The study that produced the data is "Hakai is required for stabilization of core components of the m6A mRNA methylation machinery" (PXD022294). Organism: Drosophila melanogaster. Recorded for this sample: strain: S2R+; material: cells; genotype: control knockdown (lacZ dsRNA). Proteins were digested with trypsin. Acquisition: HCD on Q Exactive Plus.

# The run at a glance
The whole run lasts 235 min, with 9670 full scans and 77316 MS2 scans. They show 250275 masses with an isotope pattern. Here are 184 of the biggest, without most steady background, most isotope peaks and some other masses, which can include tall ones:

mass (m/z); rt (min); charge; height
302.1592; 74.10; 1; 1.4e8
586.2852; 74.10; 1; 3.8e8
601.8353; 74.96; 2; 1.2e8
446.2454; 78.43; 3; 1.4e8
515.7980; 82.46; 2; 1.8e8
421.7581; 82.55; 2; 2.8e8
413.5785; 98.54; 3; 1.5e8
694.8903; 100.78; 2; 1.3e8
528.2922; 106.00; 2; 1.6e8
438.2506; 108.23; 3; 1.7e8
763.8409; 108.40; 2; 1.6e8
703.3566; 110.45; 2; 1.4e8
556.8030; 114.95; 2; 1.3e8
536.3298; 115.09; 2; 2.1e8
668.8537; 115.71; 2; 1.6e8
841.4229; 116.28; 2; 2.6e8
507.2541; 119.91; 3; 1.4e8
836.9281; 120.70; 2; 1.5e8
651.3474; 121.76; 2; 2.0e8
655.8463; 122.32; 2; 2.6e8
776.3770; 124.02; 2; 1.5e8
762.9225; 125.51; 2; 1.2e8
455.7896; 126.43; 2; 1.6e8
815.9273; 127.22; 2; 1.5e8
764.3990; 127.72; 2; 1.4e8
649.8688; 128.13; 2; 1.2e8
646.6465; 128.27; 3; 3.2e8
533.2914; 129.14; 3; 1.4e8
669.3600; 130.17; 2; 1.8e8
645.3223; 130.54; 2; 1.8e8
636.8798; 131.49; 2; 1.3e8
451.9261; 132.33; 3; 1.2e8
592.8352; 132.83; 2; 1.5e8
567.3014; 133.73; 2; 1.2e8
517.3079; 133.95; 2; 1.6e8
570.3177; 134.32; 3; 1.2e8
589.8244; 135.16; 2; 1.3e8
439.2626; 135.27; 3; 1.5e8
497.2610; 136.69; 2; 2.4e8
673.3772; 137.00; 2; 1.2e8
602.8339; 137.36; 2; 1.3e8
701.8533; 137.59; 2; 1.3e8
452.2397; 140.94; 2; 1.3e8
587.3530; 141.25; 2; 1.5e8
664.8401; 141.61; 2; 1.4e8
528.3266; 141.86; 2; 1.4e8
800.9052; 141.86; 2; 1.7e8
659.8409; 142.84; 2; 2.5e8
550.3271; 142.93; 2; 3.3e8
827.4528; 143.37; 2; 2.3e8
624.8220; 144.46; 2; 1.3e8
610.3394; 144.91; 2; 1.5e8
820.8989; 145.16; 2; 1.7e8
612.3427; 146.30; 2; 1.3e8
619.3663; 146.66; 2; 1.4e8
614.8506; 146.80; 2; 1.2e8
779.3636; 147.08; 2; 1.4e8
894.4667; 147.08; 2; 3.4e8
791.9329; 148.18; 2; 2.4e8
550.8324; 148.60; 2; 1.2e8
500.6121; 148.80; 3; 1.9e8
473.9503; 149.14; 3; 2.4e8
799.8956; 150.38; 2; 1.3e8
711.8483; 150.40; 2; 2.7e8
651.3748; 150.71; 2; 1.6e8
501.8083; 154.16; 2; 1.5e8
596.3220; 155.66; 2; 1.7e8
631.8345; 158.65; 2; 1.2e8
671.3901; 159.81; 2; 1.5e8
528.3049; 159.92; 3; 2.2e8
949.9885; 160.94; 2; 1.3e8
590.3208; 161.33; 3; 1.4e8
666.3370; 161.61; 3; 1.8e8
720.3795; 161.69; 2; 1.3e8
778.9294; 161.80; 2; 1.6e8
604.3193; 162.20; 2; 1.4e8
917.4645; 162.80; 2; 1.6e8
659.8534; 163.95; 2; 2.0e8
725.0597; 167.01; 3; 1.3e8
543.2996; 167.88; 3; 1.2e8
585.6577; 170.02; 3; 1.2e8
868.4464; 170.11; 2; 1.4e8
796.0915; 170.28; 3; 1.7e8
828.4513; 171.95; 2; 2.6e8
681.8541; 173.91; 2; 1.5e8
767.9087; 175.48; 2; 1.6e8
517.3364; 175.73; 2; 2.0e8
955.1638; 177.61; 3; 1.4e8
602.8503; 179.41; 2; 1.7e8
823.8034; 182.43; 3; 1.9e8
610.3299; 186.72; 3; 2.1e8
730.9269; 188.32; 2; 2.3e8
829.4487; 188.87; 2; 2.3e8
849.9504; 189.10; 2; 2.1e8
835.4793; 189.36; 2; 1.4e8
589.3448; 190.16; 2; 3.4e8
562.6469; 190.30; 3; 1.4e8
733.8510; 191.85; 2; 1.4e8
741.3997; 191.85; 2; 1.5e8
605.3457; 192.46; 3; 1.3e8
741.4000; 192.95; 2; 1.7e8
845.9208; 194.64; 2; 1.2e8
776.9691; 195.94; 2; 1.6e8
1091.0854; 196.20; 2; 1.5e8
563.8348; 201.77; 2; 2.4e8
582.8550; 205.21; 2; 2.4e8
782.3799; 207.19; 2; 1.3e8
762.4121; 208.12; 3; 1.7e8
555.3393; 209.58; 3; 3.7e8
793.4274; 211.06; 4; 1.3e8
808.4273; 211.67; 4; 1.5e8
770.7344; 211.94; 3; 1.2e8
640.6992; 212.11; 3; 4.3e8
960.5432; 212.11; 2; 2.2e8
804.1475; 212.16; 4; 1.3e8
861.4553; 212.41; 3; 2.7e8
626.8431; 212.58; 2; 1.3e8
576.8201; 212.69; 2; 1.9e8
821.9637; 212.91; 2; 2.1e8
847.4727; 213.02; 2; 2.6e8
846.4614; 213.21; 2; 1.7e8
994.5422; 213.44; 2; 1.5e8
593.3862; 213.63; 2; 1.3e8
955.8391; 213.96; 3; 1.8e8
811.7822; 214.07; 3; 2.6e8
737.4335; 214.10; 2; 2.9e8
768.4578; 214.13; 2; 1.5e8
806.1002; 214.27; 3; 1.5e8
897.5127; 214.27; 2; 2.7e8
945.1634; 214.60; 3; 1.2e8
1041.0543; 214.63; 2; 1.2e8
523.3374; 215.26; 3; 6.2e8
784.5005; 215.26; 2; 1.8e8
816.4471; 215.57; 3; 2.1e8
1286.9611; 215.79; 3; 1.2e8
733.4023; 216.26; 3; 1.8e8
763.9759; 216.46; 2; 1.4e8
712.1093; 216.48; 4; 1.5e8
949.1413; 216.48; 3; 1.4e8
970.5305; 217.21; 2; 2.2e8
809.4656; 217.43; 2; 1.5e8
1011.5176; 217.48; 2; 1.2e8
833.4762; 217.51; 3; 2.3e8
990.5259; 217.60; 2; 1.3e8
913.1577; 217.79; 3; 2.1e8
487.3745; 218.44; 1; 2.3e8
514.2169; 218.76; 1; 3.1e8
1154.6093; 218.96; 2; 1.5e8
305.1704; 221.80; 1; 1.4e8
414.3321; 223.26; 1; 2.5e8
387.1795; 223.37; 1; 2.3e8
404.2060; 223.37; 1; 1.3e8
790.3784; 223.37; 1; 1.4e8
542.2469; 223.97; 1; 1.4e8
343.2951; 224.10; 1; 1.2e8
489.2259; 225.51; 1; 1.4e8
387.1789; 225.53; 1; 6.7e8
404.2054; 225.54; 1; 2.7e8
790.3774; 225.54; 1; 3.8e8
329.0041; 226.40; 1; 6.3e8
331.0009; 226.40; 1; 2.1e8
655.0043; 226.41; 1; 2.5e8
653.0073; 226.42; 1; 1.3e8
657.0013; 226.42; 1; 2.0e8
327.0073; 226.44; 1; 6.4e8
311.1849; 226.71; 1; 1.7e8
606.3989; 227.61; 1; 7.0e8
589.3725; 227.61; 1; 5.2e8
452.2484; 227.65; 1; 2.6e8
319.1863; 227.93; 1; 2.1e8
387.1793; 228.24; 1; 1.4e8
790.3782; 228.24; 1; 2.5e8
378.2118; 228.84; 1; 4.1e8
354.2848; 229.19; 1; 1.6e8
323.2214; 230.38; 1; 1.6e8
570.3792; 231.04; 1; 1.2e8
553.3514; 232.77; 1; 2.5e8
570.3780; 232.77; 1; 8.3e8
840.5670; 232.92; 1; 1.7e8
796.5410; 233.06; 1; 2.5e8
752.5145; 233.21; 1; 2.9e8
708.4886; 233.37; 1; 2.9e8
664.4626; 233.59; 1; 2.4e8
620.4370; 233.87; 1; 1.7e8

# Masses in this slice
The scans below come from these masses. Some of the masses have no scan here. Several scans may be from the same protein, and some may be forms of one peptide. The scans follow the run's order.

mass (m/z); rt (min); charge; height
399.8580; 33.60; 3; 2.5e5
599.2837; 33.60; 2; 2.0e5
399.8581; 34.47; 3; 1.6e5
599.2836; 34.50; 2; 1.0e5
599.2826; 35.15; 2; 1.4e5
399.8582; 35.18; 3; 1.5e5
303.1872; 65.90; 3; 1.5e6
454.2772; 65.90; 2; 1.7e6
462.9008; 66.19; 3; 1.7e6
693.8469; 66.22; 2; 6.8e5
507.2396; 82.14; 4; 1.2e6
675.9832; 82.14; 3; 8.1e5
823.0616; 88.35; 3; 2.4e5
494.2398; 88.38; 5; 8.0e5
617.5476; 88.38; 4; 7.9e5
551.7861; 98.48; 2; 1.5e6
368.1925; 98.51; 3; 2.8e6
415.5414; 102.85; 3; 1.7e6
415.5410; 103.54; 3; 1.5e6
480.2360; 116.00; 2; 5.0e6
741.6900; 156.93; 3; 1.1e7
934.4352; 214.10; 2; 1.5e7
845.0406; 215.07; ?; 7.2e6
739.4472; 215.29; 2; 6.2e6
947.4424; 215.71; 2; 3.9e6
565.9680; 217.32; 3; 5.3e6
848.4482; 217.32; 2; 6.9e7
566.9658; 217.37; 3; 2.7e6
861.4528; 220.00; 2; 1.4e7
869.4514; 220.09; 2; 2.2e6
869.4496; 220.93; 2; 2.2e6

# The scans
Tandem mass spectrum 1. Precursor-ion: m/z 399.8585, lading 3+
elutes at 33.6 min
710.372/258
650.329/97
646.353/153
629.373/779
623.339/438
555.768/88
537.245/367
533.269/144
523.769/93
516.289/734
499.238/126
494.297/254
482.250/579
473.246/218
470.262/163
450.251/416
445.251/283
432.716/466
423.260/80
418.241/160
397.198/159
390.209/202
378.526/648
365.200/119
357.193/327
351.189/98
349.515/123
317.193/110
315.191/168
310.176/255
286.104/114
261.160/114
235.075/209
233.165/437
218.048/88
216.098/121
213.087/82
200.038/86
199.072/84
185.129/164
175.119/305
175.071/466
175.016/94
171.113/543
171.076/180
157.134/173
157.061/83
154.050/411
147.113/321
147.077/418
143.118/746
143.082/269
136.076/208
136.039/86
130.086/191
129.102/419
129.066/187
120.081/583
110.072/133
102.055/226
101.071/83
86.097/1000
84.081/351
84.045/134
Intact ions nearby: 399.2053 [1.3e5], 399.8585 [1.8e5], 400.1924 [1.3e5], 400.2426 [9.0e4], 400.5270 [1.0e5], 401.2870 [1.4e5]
Ions assigned: y1 (175.119); y3 (418.241); y4 (533.269); y5 (646.353); y6++ (397.198); y7++ (432.716); y8++ (482.250); y9++ (555.768); b2 (235.075); y6-CH4SO++ (365.200); y8-CH4SO++ (450.251); y8-H2O++ (473.246); y9-CH4SO++ (523.769); b2-CH4SO (171.076); prec-CH4SO+++ (378.526); immonium K-NH3 (84.081); immonium L/I (86.097)
Matches:
- SM(+15.99)VAM(+15.99)LDKDR [99%]
Protein: Calpain-B (CalpB, Q9VT65)
Apparently also in the isolation window: AVIAQAAR/2 at m/z 400.24, with b2 (171.113); y3 (317.193); y4 (445.251); y5 (516.289); y6 (629.373)

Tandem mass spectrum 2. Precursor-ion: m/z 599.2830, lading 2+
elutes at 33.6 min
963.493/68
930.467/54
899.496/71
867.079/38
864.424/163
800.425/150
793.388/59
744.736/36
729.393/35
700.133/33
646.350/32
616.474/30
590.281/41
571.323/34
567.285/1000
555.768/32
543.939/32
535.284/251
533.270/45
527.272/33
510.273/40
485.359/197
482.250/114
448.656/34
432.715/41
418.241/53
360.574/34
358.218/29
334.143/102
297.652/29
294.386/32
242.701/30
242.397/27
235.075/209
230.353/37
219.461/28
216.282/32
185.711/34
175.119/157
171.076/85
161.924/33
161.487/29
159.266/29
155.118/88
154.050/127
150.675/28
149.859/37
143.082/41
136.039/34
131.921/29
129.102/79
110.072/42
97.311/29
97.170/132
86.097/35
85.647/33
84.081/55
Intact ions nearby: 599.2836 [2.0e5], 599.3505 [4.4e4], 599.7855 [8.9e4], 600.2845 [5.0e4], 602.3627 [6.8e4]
Same neutral mass as scan 1, in a different charge state and at about the same time. Shared peaks include that scan's b2, y1, y3, y4, y5, y7++, y8++ and y9++.
Ions assigned: y1 (175.119); y3 (418.241); y4 (533.270); y5 (646.350); y6 (793.388); y7 (864.424); y7++ (432.715); y8 (963.493); y8++ (482.250); y9++ (555.768); b2 (235.075); b3 (334.143); y6-CH4SO (729.393); y7-CH4SO (800.425); y8-CH4SO (899.496); b2-CH4SO (171.076); prec-CH4SO++ (567.285); prec-H2O++ (590.281); immonium K-NH3 (84.081); immonium L/I (86.097)
Matches:
- SM(+15.99)VAM(+15.99)LDKDR [99%]
Protein: Calpain-B (CalpB, Q9VT65)

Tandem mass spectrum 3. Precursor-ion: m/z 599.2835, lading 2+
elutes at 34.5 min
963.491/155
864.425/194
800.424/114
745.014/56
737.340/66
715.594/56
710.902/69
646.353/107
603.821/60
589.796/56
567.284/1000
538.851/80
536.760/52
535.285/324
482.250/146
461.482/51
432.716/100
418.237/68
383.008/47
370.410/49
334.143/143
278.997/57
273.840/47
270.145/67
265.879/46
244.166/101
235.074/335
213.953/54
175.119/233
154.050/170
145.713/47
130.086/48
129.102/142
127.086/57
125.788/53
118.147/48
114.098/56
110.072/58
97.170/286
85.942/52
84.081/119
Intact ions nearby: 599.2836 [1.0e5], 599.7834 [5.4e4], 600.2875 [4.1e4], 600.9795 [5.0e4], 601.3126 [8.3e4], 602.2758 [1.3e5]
Same precursor as scan 2. Recurring here: that scan's b3, y1, y3, y5, y7, y7++, y8 and y8++.
Ions assigned: y1 (175.119); y3 (418.237); y5 (646.353); y7 (864.425); y7++ (432.716); y8 (963.491); y8++ (482.250); b2 (235.074); b3 (334.143); y7-CH4SO (800.424); b3-CH4SO (270.145); prec-CH4SO++ (567.284); immonium K-NH3 (84.081)
Matches:
- SM(+15.99)VAM(+15.99)LDKDR [99%]
Protein: Calpain-B (CalpB, Q9VT65)

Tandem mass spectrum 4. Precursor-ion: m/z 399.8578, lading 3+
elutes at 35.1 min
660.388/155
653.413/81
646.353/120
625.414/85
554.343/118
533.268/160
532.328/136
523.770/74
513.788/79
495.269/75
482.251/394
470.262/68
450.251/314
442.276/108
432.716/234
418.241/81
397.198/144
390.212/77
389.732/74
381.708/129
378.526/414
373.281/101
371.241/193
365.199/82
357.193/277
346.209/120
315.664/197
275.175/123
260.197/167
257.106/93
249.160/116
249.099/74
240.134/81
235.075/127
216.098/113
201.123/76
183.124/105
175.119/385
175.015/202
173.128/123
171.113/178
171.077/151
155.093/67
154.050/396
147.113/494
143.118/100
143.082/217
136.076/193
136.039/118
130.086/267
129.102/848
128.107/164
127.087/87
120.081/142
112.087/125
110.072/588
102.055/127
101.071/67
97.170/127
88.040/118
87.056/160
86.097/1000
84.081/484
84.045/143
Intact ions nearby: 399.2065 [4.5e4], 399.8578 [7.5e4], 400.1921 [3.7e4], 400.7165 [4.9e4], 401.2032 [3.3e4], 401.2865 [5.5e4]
The same neutral mass as scan 2, in a different charge state, but 2 min later. Shared peaks include that scan's b2, y1, y3, y4, y5, y7++ and y8++.
Ions assigned: y1 (175.119); y3 (418.241); y4 (533.268); y5 (646.353); y6++ (397.198); y7++ (432.716); y8++ (482.251); b2 (235.075); y6-CH4SO++ (365.199); y8-CH4SO++ (450.251); b2-CH4SO (171.077); prec-CH4SO+++ (378.526); immonium K-NH3 (84.081); immonium L/I (86.097); immonium D (88.040); immonium R-NH3 (112.087)
Matches:
- SM(+15.99)VAM(+15.99)LDKDR [99%]
Protein: Calpain-B (CalpB, Q9VT65)

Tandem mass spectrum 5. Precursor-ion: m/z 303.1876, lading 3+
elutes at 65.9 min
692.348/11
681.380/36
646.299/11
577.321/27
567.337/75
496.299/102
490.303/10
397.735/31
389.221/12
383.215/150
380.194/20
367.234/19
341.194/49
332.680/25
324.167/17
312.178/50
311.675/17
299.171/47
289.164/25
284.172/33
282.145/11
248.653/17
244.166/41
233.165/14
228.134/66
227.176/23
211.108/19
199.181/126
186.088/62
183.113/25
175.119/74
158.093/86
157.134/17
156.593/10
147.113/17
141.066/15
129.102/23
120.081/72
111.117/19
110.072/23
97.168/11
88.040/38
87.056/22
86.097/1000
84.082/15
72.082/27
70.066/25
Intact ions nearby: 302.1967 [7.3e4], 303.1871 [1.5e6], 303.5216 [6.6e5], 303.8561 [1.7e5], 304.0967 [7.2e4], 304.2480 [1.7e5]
Ions assigned: y1 (175.119); y2 (312.178); y2++ (156.593); y3 (383.215); y4 (496.299); y4++ (248.653); y5 (567.337); y5++ (284.172); y6 (681.380); y6++ (341.194); y7++ (397.735); b2 (227.176); y1-NH3 (158.093); y6-NH3++ (332.680); y7-NH3++ (389.221); a2 (199.181); NA internal (186.088); LN internal (228.134); LNA internal (299.171); immonium L/I (86.097); immonium N (87.056); immonium H (110.072)
Matches:
- LLNALAHR [99%]
Protein: Calpain-B (CalpB, Q9VT65)

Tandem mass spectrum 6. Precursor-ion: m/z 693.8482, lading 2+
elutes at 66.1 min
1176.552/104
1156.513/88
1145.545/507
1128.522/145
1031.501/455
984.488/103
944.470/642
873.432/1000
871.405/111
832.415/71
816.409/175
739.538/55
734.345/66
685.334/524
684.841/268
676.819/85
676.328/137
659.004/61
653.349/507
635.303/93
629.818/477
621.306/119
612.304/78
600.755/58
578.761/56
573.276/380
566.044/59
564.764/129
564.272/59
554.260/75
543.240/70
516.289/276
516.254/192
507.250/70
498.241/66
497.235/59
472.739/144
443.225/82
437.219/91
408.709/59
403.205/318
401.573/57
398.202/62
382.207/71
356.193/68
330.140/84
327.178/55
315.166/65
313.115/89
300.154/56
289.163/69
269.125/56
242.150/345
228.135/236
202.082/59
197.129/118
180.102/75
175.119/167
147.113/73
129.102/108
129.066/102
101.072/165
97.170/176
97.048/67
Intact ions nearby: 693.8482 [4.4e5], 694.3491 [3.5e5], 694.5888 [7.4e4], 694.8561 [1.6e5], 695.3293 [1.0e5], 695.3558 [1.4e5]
Ions assigned: y1 (175.119); y2 (289.163); y3 (403.205); y4 (516.289); y5 (653.349); y6 (816.409); y6++ (408.709); y7 (873.432); y7++ (437.219); y8 (944.470); y8++ (472.739); y9 (1031.501); y9++ (516.254); y10 (1145.545); y10++ (573.276); y11++ (629.818); b2 (129.066); b3 (242.150); b4 (356.193); b5 (443.225); b8 (734.345); b9 (871.405); b10 (984.488); y9-H2O++ (507.250); y10-NH3 (1128.522); y10-H2O++ (564.272); y10-NH3++ (564.764); y11-NH3++ (621.306); b6-NH3 (497.235); b7-NH3 (554.260); a2 (101.072); prec-H2O++ (684.841); prec-NH3++ (685.334); NS internal (202.082); LN internal (228.135); LNS internal (315.166); NSAG internal (330.140)
Matches:
- GALNSAGYHLNNR [99%]
Protein: Calpain-B (CalpB, Q9VT65)

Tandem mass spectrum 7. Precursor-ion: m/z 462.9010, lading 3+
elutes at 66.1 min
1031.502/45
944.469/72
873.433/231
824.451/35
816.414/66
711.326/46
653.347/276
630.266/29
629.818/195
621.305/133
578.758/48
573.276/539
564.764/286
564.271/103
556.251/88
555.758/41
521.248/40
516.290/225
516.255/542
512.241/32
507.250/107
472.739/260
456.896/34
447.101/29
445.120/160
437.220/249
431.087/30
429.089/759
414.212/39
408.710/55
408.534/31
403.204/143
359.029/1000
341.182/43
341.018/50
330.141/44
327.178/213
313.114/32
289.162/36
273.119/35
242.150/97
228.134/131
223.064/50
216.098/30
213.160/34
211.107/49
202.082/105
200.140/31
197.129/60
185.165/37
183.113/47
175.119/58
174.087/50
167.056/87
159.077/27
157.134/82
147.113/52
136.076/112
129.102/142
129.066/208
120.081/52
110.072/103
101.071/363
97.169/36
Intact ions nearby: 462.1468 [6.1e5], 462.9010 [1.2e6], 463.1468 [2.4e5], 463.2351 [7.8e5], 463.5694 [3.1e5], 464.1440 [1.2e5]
Same neutral mass as scan 6, in a different charge state and at about the same time. Recurring here: scan 6's y7, y7++, y8, y8++, y9, y9++, y10++ and y11++.
Ions assigned: y1 (175.119); y2 (289.162); y3 (403.204); y4 (516.290); y5 (653.347); y5++ (327.178); y6 (816.414); y6++ (408.710); y7 (873.433); y7++ (437.220); y8 (944.469); y8++ (472.739); y9 (1031.502); y9++ (516.255); y10++ (573.276); y11++ (629.818); b2 (129.066); b3 (242.150); y9-H2O++ (507.250); y10-H2O++ (564.271); y10-NH3++ (564.764); y11-NH3++ (621.305); a2 (101.071); prec-H2O+++ (456.896); SA internal (159.077); NS-CO internal (174.087); LN-CO internal (200.140); NS internal (202.082); SAG internal (216.098); LN internal (228.134); NSA internal (273.119); NSAG internal (330.141); YHL internal (414.212); immonium H (110.072); immonium Y (136.076)
Matches:
- GALNSAGYHLNNR [99%]
Protein: Calpain-B (CalpB, Q9VT65)

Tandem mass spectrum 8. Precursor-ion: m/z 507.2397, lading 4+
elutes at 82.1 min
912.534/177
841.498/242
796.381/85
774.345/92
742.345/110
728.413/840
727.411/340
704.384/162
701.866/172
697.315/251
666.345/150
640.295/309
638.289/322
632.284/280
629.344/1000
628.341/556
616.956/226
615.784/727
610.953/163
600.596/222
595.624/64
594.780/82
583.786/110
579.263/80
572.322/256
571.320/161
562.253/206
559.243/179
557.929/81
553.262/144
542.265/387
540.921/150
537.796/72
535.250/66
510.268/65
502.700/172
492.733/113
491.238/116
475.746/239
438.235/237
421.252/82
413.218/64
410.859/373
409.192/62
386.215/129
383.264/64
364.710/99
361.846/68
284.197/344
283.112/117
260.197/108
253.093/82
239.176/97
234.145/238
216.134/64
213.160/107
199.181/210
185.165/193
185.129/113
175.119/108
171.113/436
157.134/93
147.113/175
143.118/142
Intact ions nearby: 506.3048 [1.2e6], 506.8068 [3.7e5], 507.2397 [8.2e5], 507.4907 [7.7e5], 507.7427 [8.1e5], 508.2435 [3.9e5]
Ions assigned: y1 (147.113); y2 (234.145); y4 (438.235); y5 (553.262); y6 (640.295); y7 (697.315); y8 (796.381); y11++ (579.263); y14++ (774.345); y15+++ (562.253); y16+++ (600.596); y17+++ (638.289); b8++ (492.733); b9++ (542.265); b9+++ (361.846); b10++ (615.784); b10+++ (410.859); y2-H2O (216.134); y5-H2O (535.250); y14-CH4SO++ (742.345); a2 (199.181); prec-CH4SO++++ (491.238)
Matches:
- ILDHSM(+15.99)RDVM(+15.99)VGSDGFSK [99%]
Protein: Calpain-B (CalpB, Q9VT65)
Apparently also in the isolation window: VAIVGPNGVGK/2 at m/z 505.80, with b2 (171.113); b3 (284.197); b4 (383.264); y6 (571.320); y7 (628.341); y8 (727.411)

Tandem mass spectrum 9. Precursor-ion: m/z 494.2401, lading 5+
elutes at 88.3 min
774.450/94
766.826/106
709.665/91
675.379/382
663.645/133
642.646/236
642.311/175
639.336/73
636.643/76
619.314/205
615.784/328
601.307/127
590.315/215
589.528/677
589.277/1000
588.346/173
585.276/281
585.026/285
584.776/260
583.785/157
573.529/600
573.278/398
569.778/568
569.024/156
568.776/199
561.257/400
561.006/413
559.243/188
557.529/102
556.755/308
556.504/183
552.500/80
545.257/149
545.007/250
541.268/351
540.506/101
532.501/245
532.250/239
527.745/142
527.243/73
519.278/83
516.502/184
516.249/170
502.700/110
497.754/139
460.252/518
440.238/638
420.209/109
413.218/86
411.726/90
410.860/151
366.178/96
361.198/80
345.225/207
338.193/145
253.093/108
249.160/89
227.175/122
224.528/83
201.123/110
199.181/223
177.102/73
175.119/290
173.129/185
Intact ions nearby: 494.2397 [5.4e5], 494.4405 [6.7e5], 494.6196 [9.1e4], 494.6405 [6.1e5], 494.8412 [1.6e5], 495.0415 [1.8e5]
Compared with scan 8, the neutral mass is about 441.23 Da heavier. Shared peaks include scan 8's b10++ and b10+++. Shifted by that mass: scan 8's y1 to 588.346 (y5 here), y2 to 675.379 (y6 here).
Ions assigned: y1 (175.119); y3 (345.225); y4 (460.252); y5 (588.346); y6 (675.379); y6++ (338.193); y7++ (411.726); y8++ (440.238); y9++ (497.754); y10++ (541.268); y11++ (569.778); y12++ (619.314); y18+++ (663.645); b2 (227.175); b10++ (615.784); b10+++ (410.860); a2 (199.181); LDH internal (366.178)
Matches:
- ILDHSM(+15.99)RDVM(+15.99)VGSDGFSKDAVR [99%]
Protein: Calpain-B (CalpB, Q9VT65)

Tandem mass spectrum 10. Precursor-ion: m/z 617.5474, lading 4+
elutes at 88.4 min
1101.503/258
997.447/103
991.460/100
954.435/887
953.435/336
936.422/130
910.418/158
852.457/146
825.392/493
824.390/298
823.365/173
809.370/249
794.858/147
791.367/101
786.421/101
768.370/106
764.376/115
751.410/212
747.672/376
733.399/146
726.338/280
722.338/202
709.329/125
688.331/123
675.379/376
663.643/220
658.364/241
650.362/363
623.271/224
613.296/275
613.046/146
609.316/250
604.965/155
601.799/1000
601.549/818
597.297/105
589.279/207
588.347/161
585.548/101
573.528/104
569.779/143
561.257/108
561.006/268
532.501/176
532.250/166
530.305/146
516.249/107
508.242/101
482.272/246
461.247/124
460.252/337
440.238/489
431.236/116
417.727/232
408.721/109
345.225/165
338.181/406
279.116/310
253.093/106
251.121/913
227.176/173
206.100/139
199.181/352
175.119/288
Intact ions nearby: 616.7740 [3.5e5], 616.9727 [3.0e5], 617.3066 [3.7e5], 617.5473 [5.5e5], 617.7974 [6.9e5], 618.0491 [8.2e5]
Same neutral mass as scan 9, at another charge and at about the same time. The peaks in common include scan 9's y1, y3, y4, y5, y6, y8++, y11++ and y18+++.
Ions assigned: y1 (175.119); y3 (345.225); y4 (460.252); y5 (588.347); y6 (675.379); y8++ (440.238); y11++ (569.779); y18+++ (663.643); y19+++ (709.329); y19++++ (532.250); y20+++ (747.672); y20++++ (561.006); y21++++ (589.279); b2 (227.176); b14++ (794.858); b15++ (823.365); y8-H2O++ (431.236); y15-NH3++ (791.367); b4-H2O (461.247); a2 (199.181); prec-CH4SO++++ (601.549); prec-H2O++++ (613.046); prec-NH3++++ (613.296); y19++++ isotope (532.501); y20++++ isotope (561.257); prec-CH4SO++++ isotope (601.799)
Matches:
- ILDHSM(+15.99)RDVM(+15.99)VGSDGFSKDAVR [99%]
Protein: Calpain-B (CalpB, Q9VT65)

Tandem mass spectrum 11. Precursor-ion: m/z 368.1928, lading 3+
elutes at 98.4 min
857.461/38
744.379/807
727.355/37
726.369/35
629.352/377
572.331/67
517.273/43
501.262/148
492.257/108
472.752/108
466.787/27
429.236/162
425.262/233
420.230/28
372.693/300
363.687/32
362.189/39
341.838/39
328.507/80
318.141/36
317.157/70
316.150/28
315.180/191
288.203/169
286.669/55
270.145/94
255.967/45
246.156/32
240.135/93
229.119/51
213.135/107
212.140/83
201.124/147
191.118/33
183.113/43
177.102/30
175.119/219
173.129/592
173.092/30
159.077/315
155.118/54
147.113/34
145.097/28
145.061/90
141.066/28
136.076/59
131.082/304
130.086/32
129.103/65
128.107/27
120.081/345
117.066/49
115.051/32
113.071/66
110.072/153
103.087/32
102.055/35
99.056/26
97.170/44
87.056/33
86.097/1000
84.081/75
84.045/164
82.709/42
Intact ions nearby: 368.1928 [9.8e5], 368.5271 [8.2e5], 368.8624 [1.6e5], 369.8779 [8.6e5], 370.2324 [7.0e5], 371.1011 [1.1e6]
Ions assigned: y1 (175.119); y2 (288.203); y3 (425.262); y3++ (213.135); y4 (572.331); y4++ (286.669); y5 (629.352); y5++ (315.180); y6 (744.379); y6++ (372.693); y7 (857.461); y7++ (429.236); y8++ (472.752); y9++ (501.262); b2 (159.077); y6-H2O (726.369); y6-NH3 (727.355); y6-H2O++ (363.687); y7-H2O++ (420.230); y9-H2O++ (492.257); b2-H2O (141.066); a2 (131.082); prec-H2O+++ (362.189); GS-CO internal (117.066); GS internal (145.061); SI-CO internal (173.129); SI-H2O internal (183.113); SI internal (201.124); ID internal (229.119); SID internal (316.150); immonium L/I (86.097); immonium H (110.072); immonium F (120.081)
Matches:
- TGSIDGFHLR [99%]
Protein: Calpain-B (CalpB, Q9VT65)

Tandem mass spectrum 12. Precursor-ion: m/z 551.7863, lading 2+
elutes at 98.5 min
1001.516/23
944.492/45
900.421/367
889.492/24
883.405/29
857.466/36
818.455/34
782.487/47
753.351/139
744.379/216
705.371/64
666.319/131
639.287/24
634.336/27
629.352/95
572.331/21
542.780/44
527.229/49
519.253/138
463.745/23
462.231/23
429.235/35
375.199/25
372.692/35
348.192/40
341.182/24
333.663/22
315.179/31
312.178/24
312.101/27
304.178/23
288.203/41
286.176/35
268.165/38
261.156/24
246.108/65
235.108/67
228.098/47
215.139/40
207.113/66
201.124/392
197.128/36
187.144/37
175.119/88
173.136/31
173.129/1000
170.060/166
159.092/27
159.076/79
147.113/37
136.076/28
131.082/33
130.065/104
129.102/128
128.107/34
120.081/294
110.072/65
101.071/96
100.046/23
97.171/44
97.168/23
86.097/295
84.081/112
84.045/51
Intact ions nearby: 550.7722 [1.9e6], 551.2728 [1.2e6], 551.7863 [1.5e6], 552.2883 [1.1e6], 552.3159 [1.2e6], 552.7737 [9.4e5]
The same neutral mass as scan 11, in a different charge state and at about the same time. The peaks in common include that scan's y2, y4, y5, y5++, y6, y6++, y7 and y7++.
Ions assigned: y1 (175.119); y2 (288.203); y4 (572.331); y5 (629.352); y5++ (315.179); y6 (744.379); y6++ (372.692); y7 (857.466); y7++ (429.235); y8 (944.492); y9 (1001.516); b2 (159.076); b3 (246.108); y8-H2O++ (463.745); b3-H2O (228.098); b4-H2O (341.182); a2 (131.082); prec-H2O++ (542.780); immonium L/I (86.097); immonium H (110.072); immonium F (120.081)
Matches:
- TGSIDGFHLR [99%]
Protein: Calpain-B (CalpB, Q9VT65)
Apparently also in the isolation window: TVFSFGSNNK/2 at m/z 550.77, with y1 (147.113); b2 (201.124); y2 (261.156); b3 (348.192); y3 (375.199); y4 (462.231); y5 (519.253); y6 (666.319); y7 (753.351); y8 (900.421)

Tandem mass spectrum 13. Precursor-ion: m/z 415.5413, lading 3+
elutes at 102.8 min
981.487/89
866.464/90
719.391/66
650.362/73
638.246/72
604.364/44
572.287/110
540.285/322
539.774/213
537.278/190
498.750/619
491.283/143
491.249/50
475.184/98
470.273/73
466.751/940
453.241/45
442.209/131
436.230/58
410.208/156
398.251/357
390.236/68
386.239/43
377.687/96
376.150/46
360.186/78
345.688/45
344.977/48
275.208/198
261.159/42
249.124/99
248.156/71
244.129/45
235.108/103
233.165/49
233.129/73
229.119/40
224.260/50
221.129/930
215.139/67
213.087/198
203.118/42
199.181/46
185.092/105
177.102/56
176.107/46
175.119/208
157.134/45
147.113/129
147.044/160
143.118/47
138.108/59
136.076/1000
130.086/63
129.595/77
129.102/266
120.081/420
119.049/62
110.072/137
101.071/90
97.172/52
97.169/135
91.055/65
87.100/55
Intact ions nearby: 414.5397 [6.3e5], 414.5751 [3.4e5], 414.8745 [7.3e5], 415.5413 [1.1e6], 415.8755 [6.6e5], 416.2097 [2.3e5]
Ions assigned: y1 (175.119); y5++ (377.687); y6++ (442.209); y7++ (498.750); y8++ (572.287); b2 (249.124); b4 (491.249); y5-CH4SO++ (345.688); y6-CH4SO++ (410.208); y7-CH4SO++ (466.751); y8-CH4SO++ (540.285); a2 (221.129); immonium F (120.081)
Matches:
- TFIEM(+15.99)FRER [99%]
Protein: Calpain-B (CalpB, Q9VT65)
Apparently also in the isolation window: YPDFDLTDKK/3 at m/z 414.54, with y1 (147.113); y2 (275.208); b3 (376.150); y3 (390.236); y4 (491.283); y5 (604.364); b5 (638.246); y6 (719.391); y7 (866.464); y8 (981.487)

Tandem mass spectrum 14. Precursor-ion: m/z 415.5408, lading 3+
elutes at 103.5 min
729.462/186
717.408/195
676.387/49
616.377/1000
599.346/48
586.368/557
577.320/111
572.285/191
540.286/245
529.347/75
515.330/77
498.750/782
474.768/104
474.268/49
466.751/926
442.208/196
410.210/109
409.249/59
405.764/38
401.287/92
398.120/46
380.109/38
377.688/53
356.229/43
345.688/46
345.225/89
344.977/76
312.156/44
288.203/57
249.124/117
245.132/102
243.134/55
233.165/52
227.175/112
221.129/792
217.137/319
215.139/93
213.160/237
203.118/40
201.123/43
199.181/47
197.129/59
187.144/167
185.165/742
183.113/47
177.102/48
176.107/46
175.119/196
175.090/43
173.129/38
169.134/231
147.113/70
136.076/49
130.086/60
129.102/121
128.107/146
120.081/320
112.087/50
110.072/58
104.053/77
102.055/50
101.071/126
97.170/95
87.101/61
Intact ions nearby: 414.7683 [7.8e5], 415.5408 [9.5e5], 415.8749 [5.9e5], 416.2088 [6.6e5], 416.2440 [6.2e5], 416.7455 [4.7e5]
The same precursor as scan 13. Recurring here: scan 13's b2, y1, y5++, y6++, y7++ and y8++.
Ions assigned: y1 (175.119); y5++ (377.688); y6++ (442.208); y7++ (498.750); y8++ (572.285); b2 (249.124); y5-CH4SO++ (345.688); y6-CH4SO++ (410.210); y7-CH4SO++ (466.751); y8-CH4SO++ (540.286); a2 (221.129); immonium E (102.055); immonium M (104.053); immonium R-NH3 (112.087); immonium F (120.081)
Matches:
- TFIEM(+15.99)FRER [99%]
Protein: Calpain-B (CalpB, Q9VT65)
Apparently also in the isolation window: VLSQLLR/2 at m/z 414.77, with b2 (213.160); y2 (288.203); y3 (401.287); y4 (529.347); y5 (616.377); y6 (729.462)

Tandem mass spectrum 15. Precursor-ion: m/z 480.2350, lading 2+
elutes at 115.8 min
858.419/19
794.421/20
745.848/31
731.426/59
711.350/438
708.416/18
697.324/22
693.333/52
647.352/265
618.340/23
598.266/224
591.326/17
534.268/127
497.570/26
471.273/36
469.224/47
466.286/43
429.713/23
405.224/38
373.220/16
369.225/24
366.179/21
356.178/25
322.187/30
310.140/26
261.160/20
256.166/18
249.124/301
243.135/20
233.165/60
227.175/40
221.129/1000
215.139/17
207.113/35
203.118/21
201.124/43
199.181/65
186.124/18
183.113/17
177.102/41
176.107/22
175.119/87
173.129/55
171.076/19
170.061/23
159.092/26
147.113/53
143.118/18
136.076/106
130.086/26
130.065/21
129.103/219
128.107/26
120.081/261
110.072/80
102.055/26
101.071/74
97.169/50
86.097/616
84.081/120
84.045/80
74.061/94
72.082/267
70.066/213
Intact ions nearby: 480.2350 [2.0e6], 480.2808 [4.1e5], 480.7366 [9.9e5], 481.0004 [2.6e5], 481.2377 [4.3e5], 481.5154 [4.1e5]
Compared with scan 14, this peptide measures about 285.15 Da lighter. Shared peaks include that scan's b2 and y1. Moved by the same mass, divided by the ion's charge: that scan's y7++ to 356.178 (y5++ here), y8++ to 429.713 (y6++ here).
Ions assigned: y1 (175.119); y2 (322.187); y3 (469.224); y4 (598.266); y5 (711.350); y5++ (356.178); y6 (858.419); y6++ (429.713); b2 (249.124); y3-CH4SO (405.224); y4-CH4SO (534.268); y5-CH4SO (647.352); y5-H2O (693.333); y6-CH4SO (794.421); a1 (74.061); a2 (221.129); IE-CO internal (215.139); FI-CO internal (233.165); IE internal (243.135); FI internal (261.160); immonium E-H2O (84.045); immonium L/I (86.097); immonium E (102.055); immonium F (120.081)
Matches:
- TFIEM(+15.99)FR [99%]
Protein: Calpain-B (CalpB, Q9VT65)

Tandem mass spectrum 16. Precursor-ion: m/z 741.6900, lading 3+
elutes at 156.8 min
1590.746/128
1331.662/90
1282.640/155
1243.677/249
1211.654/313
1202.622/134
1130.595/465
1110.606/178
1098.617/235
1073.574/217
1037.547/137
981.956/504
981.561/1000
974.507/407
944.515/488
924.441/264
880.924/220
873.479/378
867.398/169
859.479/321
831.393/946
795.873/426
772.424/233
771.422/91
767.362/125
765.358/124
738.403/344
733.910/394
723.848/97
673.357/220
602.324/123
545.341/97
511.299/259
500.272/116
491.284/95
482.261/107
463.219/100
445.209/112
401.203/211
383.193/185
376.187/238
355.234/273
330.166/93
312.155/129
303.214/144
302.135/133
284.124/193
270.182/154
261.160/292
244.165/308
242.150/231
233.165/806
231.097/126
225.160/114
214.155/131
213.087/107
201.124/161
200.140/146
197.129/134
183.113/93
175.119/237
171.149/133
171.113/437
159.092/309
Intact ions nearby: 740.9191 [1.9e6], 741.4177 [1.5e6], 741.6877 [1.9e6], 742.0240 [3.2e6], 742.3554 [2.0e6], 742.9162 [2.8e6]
Ions assigned: y1 (175.119); y2 (303.214); y4 (545.341); y6 (859.479); y7 (974.507); y8 (1073.574); y9 (1202.622); y10 (1331.662); y11++ (723.848); y12++ (767.362); y13 (1590.746); y13++ (795.873); y14++ (831.393); y15++ (880.924); y16++ (924.441); y17++ (981.956); b2 (261.160); b3 (376.187); b4 (463.219); y3-NH3++ (200.140); b4-H2O (445.209); a2 (233.165); VA internal (171.113); DSV-H2O internal (284.124); DSV internal (302.135); immonium W (159.092)
Matches:
- LFDSVAGSDEEVDWQELKR [99%]
Protein: Calpain-B (CalpB, Q9VT65)

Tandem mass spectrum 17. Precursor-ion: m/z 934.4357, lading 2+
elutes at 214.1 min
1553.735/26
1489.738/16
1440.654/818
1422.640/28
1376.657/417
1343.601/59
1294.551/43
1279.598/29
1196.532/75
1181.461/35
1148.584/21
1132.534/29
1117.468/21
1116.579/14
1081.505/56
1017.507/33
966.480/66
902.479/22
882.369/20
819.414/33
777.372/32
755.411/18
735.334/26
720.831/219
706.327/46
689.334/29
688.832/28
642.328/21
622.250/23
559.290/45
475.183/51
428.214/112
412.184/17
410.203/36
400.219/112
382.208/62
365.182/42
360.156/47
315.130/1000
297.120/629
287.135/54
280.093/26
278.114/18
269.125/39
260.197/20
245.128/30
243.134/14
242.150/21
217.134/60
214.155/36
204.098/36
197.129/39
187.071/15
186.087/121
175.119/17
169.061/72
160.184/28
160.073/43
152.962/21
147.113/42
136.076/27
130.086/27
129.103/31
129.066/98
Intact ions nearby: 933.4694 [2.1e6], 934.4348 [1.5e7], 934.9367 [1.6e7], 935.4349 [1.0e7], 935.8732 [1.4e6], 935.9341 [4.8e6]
Ions assigned: y1 (147.113); y2 (260.197); y4 (559.290); y5 (706.327); y6 (819.414); y7 (966.480); y8 (1081.505); y9 (1196.532); y10 (1343.601); y11 (1440.654); y11++ (720.831); y12 (1553.735); y12++ (777.372); b2 (187.071); b3 (315.130); b4 (428.214); y1-H2O (129.103); y1-NH3 (130.086); y5-CH4SO (642.328); y6-CH4SO (755.411); y7-CH4SO (902.479); y8-CH4SO (1017.507); y9-CH4SO (1132.534); y10-CH4SO (1279.598); y11-CH4SO (1376.657); y11-H2O (1422.640); y11-CH4SO++ (688.832); y12-CH4SO (1489.738); b2-H2O (169.061); b3-H2O (297.120); b4-H2O (410.203); a3 (287.135); a4 (400.219); GQ internal (186.087); QI-CO internal (214.155); PF-CO internal (217.134); QI internal (242.150); PF internal (245.128); PFD internal (360.156); PFDD internal (475.183); PFDDF internal (622.250); PFDDFL internal (735.334); y11-CH4SO++ isotope (689.334)
Matches:
- EGQIPFDDFLM(+15.99)C(+125.05)AIK [99%]
Protein: Calpain-B (CalpB, Q9VT65)

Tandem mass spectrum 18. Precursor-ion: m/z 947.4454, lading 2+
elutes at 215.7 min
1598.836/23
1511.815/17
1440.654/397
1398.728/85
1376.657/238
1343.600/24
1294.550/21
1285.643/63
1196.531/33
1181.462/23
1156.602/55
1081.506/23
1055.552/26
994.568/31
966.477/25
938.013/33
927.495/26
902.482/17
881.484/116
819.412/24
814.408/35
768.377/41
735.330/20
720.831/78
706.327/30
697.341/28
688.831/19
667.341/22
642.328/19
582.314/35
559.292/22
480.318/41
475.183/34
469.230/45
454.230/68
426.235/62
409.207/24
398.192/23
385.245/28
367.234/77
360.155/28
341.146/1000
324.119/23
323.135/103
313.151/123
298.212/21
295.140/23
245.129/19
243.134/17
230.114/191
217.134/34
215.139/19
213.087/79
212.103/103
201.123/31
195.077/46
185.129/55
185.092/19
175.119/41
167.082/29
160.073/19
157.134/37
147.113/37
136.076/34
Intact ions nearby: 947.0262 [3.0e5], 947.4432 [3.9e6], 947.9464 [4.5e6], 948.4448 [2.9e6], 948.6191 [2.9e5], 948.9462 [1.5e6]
Relative to scan 17, this peptide measures about 26.02 Da heavier. Shared peaks include scan 17's y5, y6, y7, y8, y9, y10, y11 and y11++. Shifted by that mass: scan 17's b2 to 213.087, b3 to 341.146, b4 to 454.230.
Ions assigned: y1 (147.113); y4 (559.292); y5 (706.327); y6 (819.412); y7 (966.477); y8 (1081.506); y9 (1196.531); y10 (1343.600); y11 (1440.654); y11++ (720.831); b2 (213.087); b3 (341.146); b4 (454.230); y5-CH4SO (642.328); y7-CH4SO (902.482); y11-CH4SO (1376.657); y11-CH4SO++ (688.831); b2-H2O (195.077); b3-H2O (323.135); b3-NH3 (324.119); a2 (185.092); a3 (313.151); a4 (426.235); AI-CO internal (157.134); AI internal (185.129); PF-CO internal (217.134); PF internal (245.129); PFD internal (360.155); PFDD internal (475.183)
Matches:
- (+26.02)-EGQIPFDDFLM(+15.99)C(+125.05)AIK [90%]
Protein: Calpain-B (CalpB, Q9VT65)

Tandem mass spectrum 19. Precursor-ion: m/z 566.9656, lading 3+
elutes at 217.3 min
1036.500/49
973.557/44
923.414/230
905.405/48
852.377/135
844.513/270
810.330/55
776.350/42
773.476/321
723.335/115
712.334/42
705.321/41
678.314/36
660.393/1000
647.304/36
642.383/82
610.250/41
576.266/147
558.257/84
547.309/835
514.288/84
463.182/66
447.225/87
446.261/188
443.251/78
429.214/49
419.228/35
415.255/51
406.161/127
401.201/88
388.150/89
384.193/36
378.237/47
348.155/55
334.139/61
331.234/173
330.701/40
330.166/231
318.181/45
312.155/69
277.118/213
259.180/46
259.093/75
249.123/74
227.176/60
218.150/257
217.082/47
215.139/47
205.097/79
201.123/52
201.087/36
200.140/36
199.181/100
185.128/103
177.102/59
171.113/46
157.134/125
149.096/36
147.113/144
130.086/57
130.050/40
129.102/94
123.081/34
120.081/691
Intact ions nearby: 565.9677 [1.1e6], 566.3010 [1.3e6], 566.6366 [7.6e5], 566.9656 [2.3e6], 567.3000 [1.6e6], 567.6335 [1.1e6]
Ions assigned: y1 (147.113); y2 (218.150); y3 (331.234); y4 (446.261); y5 (547.309); y6 (660.393); y6++ (330.701); y7 (773.476); y8 (844.513); y9 (973.557); b2 (171.113); b3 (318.181); b4 (447.225); b5 (576.266); b6 (723.335); b7 (852.377); b8 (923.414); b9 (1036.500); y1-H2O (129.102); y1-NH3 (130.086); y2-H2O (200.140); y2-NH3 (201.123); y6-H2O (642.383); y7-H2O++ (378.237); b4-H2O (429.214); b5-H2O (558.257); b6-H2O (705.321); b8-H2O (905.405); a4 (419.228); AL-CO internal (157.134); GF-CO internal (177.102); AL internal (185.128); LL-CO internal (199.181); EA internal (201.087); GF internal (205.097); LT internal (215.139); TD internal (217.082); LL internal (227.176); FE-CO internal (249.123); EE internal (259.093); FE internal (277.118); LTD-H2O internal (312.155); LTD internal (330.166); GFE internal (334.139); FEA internal (348.155); FEE-H2O internal (388.150); TDIA internal (401.201); FEE internal (406.161); LLTD internal (443.251); GFEE internal (463.182); immonium F (120.081)
Matches:
- LGFEEFEALLTDIAK via the M+3 peak [90%]
Protein: Calpain-B (CalpB, Q9VT65)

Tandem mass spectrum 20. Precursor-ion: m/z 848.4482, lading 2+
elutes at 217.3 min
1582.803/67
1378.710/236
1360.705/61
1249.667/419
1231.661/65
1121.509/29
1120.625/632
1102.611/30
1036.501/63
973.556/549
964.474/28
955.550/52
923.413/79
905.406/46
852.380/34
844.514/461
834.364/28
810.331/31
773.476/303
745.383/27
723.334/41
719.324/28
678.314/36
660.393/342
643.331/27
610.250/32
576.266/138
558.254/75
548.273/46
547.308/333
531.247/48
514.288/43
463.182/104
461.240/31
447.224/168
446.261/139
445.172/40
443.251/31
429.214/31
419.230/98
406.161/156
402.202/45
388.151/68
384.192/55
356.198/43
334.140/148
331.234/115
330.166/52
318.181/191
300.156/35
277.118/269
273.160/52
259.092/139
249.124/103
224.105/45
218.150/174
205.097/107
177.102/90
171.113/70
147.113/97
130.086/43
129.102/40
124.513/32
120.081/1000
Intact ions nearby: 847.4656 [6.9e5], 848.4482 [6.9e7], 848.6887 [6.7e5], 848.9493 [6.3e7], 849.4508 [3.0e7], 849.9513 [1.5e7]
Ions assigned: y1 (147.113); y2 (218.150); y3 (331.234); y4 (446.261); y5 (547.308); y6 (660.393); y7 (773.476); y8 (844.514); y9 (973.556); y10 (1120.625); y11 (1249.667); y12 (1378.710); y14 (1582.803); b2 (171.113); b3 (318.181); b4 (447.224); b5 (576.266); b6 (723.334); b7 (852.380); b8 (923.413); b9 (1036.501); y1-H2O (129.102); y1-NH3 (130.086); y9-H2O (955.550); y10-H2O (1102.611); y11-H2O (1231.661); y12-H2O (1360.705); b4-H2O (429.214); b5-H2O (558.254); b7-H2O (834.364); b8-H2O (905.406); a4 (419.230); a5 (548.273); GF-CO internal (177.102); GF internal (205.097); FE-CO internal (249.124); EE internal (259.092); FE internal (277.118); DIA internal (300.156); LTD internal (330.166); GFE internal (334.140); FEE-H2O internal (388.151); FEE internal (406.161); LLTD internal (443.251); FEAL internal (461.240); GFEE internal (463.182); immonium F (120.081)
Matches:
- LGFEEFEALLTDIAK [99%]
Protein: Calpain-B (CalpB, Q9VT65)

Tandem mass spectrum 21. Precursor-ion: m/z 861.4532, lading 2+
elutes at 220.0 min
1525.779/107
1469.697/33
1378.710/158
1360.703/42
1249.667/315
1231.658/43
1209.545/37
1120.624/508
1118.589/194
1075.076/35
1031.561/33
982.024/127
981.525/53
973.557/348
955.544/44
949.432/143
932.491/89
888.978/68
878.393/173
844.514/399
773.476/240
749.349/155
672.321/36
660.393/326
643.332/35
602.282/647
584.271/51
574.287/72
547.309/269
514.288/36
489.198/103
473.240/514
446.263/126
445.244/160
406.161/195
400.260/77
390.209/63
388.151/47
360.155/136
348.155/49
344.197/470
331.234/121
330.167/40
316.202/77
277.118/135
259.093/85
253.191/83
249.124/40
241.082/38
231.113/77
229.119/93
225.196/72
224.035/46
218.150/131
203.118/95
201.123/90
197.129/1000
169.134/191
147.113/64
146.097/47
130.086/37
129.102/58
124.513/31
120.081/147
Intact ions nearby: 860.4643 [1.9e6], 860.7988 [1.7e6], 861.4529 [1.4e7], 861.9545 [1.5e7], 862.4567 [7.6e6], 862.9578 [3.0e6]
Compared with scan 20, the neutral mass is about 26.01 Da heavier. Recurring here: that scan's y5, y6, y7, y8, y9, y10, y11 and y12. Shifted by that mass: that scan's b2 to 197.129, b3 to 344.197, b4 to 473.240, b5 to 602.282, b6 to 749.349.
Ions assigned: y1 (147.113); y2 (218.150); y3 (331.234); y4 (446.263); y5 (547.309); y6 (660.393); y7 (773.476); y8 (844.514); y9 (973.557); y10 (1120.624); y11 (1249.667); y12 (1378.710); y13 (1525.779); b2 (197.129); b3 (344.197); b4 (473.240); b5 (602.282); b6 (749.349); b7 (878.393); b8 (949.432); y1-H2O (129.102); y1-NH3 (130.086); y2-NH3 (201.123); y9-H2O (955.544); y11-H2O (1231.658); y12-H2O (1360.703); b5-H2O (584.271); a2 (169.134); a3 (316.202); a4 (445.244); a5 (574.287); DI internal (229.119); EE-H2O internal (241.082); FE-CO internal (249.124); EE internal (259.093); FE internal (277.118); LTD internal (330.167); FEA internal (348.155); FEE-H2O internal (388.151); FEE internal (406.161); immonium F (120.081)
Matches:
- (+26.02)-LGFEEFEALLTDIAK [90%]
Protein: Calpain-B (CalpB, Q9VT65)

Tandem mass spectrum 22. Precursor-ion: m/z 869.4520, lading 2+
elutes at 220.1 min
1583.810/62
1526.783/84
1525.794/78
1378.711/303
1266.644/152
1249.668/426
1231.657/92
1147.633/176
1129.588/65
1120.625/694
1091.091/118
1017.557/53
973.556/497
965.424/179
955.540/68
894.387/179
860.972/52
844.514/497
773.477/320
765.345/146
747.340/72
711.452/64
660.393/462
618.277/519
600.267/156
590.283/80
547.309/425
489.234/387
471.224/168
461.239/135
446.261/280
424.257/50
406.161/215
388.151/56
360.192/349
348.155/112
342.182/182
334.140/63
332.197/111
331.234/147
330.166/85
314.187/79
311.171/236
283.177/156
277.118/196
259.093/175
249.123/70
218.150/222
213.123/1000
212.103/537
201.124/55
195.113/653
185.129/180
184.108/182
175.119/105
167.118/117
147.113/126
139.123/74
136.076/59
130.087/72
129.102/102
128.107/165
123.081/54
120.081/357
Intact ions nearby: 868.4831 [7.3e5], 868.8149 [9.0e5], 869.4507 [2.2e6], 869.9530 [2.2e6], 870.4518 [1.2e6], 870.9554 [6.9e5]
Relative to scan 20, the neutral mass is about 42.01 Da heavier. The peaks in common include that scan's y5, y6, y7, y8, y9, y10, y11 and y12. Shifted by that mass: that scan's b2 to 213.123, b3 to 360.192, b4 to 489.234, b5 to 618.277, b6 to 765.345.
Ions assigned: y1 (147.113); y2 (218.150); y3 (331.234); y4 (446.261); y5 (547.309); y6 (660.393); y7 (773.477); y8 (844.514); y9 (973.556); y10 (1120.625); y11 (1249.668); y12 (1378.711); b2 (213.123); b3 (360.192); b4 (489.234); b5 (618.277); b6 (765.345); b7 (894.387); b8 (965.424); y1-H2O (129.102); y1-NH3 (130.087); y2-NH3 (201.124); y9-H2O (955.540); y11-H2O (1231.657); b2-H2O (195.113); b3-H2O (342.182); b4-H2O (471.224); b5-H2O (600.267); b6-H2O (747.340); a1 (128.107); a2 (185.129); a3 (332.197); a4 (461.239); a5 (590.283); FE-CO internal (249.123); EE internal (259.093); FE internal (277.118); LTD internal (330.166); GFE internal (334.140); FEA internal (348.155); FEE-H2O internal (388.151); FEE internal (406.161); immonium F (120.081)
Matches:
- (+42.01)-LGFEEFEALLTDIAK [75%]
Protein: Calpain-B (CalpB, Q9VT65), if the peptide is right

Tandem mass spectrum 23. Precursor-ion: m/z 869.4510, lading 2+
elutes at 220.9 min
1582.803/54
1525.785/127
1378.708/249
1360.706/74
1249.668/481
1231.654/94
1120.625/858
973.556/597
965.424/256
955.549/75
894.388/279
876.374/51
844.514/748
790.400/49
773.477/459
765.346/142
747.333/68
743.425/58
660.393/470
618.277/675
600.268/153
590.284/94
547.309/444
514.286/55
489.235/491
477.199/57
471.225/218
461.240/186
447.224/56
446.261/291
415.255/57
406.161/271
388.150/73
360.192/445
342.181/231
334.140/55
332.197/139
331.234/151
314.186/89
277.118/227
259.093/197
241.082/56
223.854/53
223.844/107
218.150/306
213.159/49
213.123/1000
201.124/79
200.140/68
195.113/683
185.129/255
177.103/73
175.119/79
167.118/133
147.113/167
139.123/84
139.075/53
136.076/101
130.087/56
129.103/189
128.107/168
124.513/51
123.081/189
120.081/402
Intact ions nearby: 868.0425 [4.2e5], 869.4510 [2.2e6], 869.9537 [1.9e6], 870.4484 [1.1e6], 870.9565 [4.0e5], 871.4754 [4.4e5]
Against scan 20, the neutral mass is about 42.01 Da heavier. Shared peaks include scan 20's y6, y7, y8, y9, y10, y11, y12 and y14. Shifted by that mass: that scan's b2 to 213.123, b3 to 360.192, b4 to 489.235, b5 to 618.277, b6 to 765.346.
Ions assigned: y1 (147.113); y2 (218.150); y3 (331.234); y4 (446.261); y5 (547.309); y6 (660.393); y7 (773.477); y8 (844.514); y9 (973.556); y10 (1120.625); y11 (1249.668); y12 (1378.708); y13 (1525.785); y14 (1582.803); b2 (213.123); b3 (360.192); b4 (489.235); b5 (618.277); b6 (765.346); b7 (894.388); b8 (965.424); y1-H2O (129.103); y1-NH3 (130.087); y2-H2O (200.140); y2-NH3 (201.124); y9-H2O (955.549); y11-H2O (1231.654); y12-H2O (1360.706); b2-H2O (195.113); b3-H2O (342.181); b4-H2O (471.225); b5-H2O (600.268); b6-H2O (747.333); b7-H2O (876.374); a1 (128.107); a2 (185.129); a3 (332.197); a4 (461.240); a5 (590.284); EE-H2O internal (241.082); EE internal (259.093); FE internal (277.118); GFE internal (334.140); FEE-H2O internal (388.150); FEE internal (406.161); EFEA internal (477.199); immonium F (120.081)
Matches:
- (+42.01)-LGFEEFEALLTDIAK [75%]
Protein: Calpain-B (CalpB, Q9VT65), if the peptide is right

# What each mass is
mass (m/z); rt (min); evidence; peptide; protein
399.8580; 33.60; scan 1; SM(+15.99)VAM(+15.99)LDKDR; CalpB
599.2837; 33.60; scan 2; SM(+15.99)VAM(+15.99)LDKDR; CalpB
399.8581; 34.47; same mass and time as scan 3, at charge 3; SM(+15.99)VAM(+15.99)LDKDR; CalpB
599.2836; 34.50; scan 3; SM(+15.99)VAM(+15.99)LDKDR; CalpB
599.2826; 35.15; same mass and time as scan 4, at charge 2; SM(+15.99)VAM(+15.99)LDKDR; CalpB
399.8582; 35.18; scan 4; SM(+15.99)VAM(+15.99)LDKDR; CalpB
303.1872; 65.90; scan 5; LLNALAHR; CalpB
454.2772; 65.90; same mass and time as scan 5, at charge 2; LLNALAHR; CalpB
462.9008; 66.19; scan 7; GALNSAGYHLNNR; CalpB
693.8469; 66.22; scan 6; GALNSAGYHLNNR; CalpB
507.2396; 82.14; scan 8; ILDHSM(+15.99)RDVM(+15.99)VGSDGFSK; CalpB
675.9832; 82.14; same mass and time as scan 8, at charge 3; ILDHSM(+15.99)RDVM(+15.99)VGSDGFSK; CalpB
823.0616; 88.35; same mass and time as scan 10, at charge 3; ILDHSM(+15.99)RDVM(+15.99)VGSDGFSKDAVR; CalpB
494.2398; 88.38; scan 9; ILDHSM(+15.99)RDVM(+15.99)VGSDGFSKDAVR; CalpB
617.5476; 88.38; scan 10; ILDHSM(+15.99)RDVM(+15.99)VGSDGFSKDAVR; CalpB
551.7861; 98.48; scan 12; TGSIDGFHLR; CalpB
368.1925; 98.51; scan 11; TGSIDGFHLR; CalpB
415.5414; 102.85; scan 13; TFIEM(+15.99)FRER; CalpB
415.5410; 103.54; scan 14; TFIEM(+15.99)FRER; CalpB
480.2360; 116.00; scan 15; TFIEM(+15.99)FR; CalpB
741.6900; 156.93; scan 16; LFDSVAGSDEEVDWQELKR; CalpB
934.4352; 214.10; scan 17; EGQIPFDDFLM(+15.99)C(+125.05)AIK; CalpB
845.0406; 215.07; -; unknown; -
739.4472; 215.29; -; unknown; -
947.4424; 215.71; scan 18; (+26.02)-EGQIPFDDFLM(+15.99)C(+125.05)AIK; CalpB
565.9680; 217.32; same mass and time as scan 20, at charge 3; LGFEEFEALLTDIAK; CalpB
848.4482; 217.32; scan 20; LGFEEFEALLTDIAK; CalpB
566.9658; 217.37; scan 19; LGFEEFEALLTDIAK via the M+3 peak; CalpB
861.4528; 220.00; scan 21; (+26.02)-LGFEEFEALLTDIAK; CalpB
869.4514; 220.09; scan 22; (+42.01)-LGFEEFEALLTDIAK (uncertain); CalpB, if the peptide is right
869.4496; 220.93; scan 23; (+42.01)-LGFEEFEALLTDIAK (uncertain); CalpB, if the peptide is right

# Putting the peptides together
- Scans 1, 2, 3, 4, 5, 6, 7, 8, 9, 10, 11, 12, 13, 14, 15, 16, 17, 18, 19, 20 and 21: 11 peptides of Calpain-B (CalpB, Q9VT65). These scans cover residues 762-812, 816-830, 843-873, 878-892 and 895-903 of its 925 residues. Scans 22 and 23 may belong here too.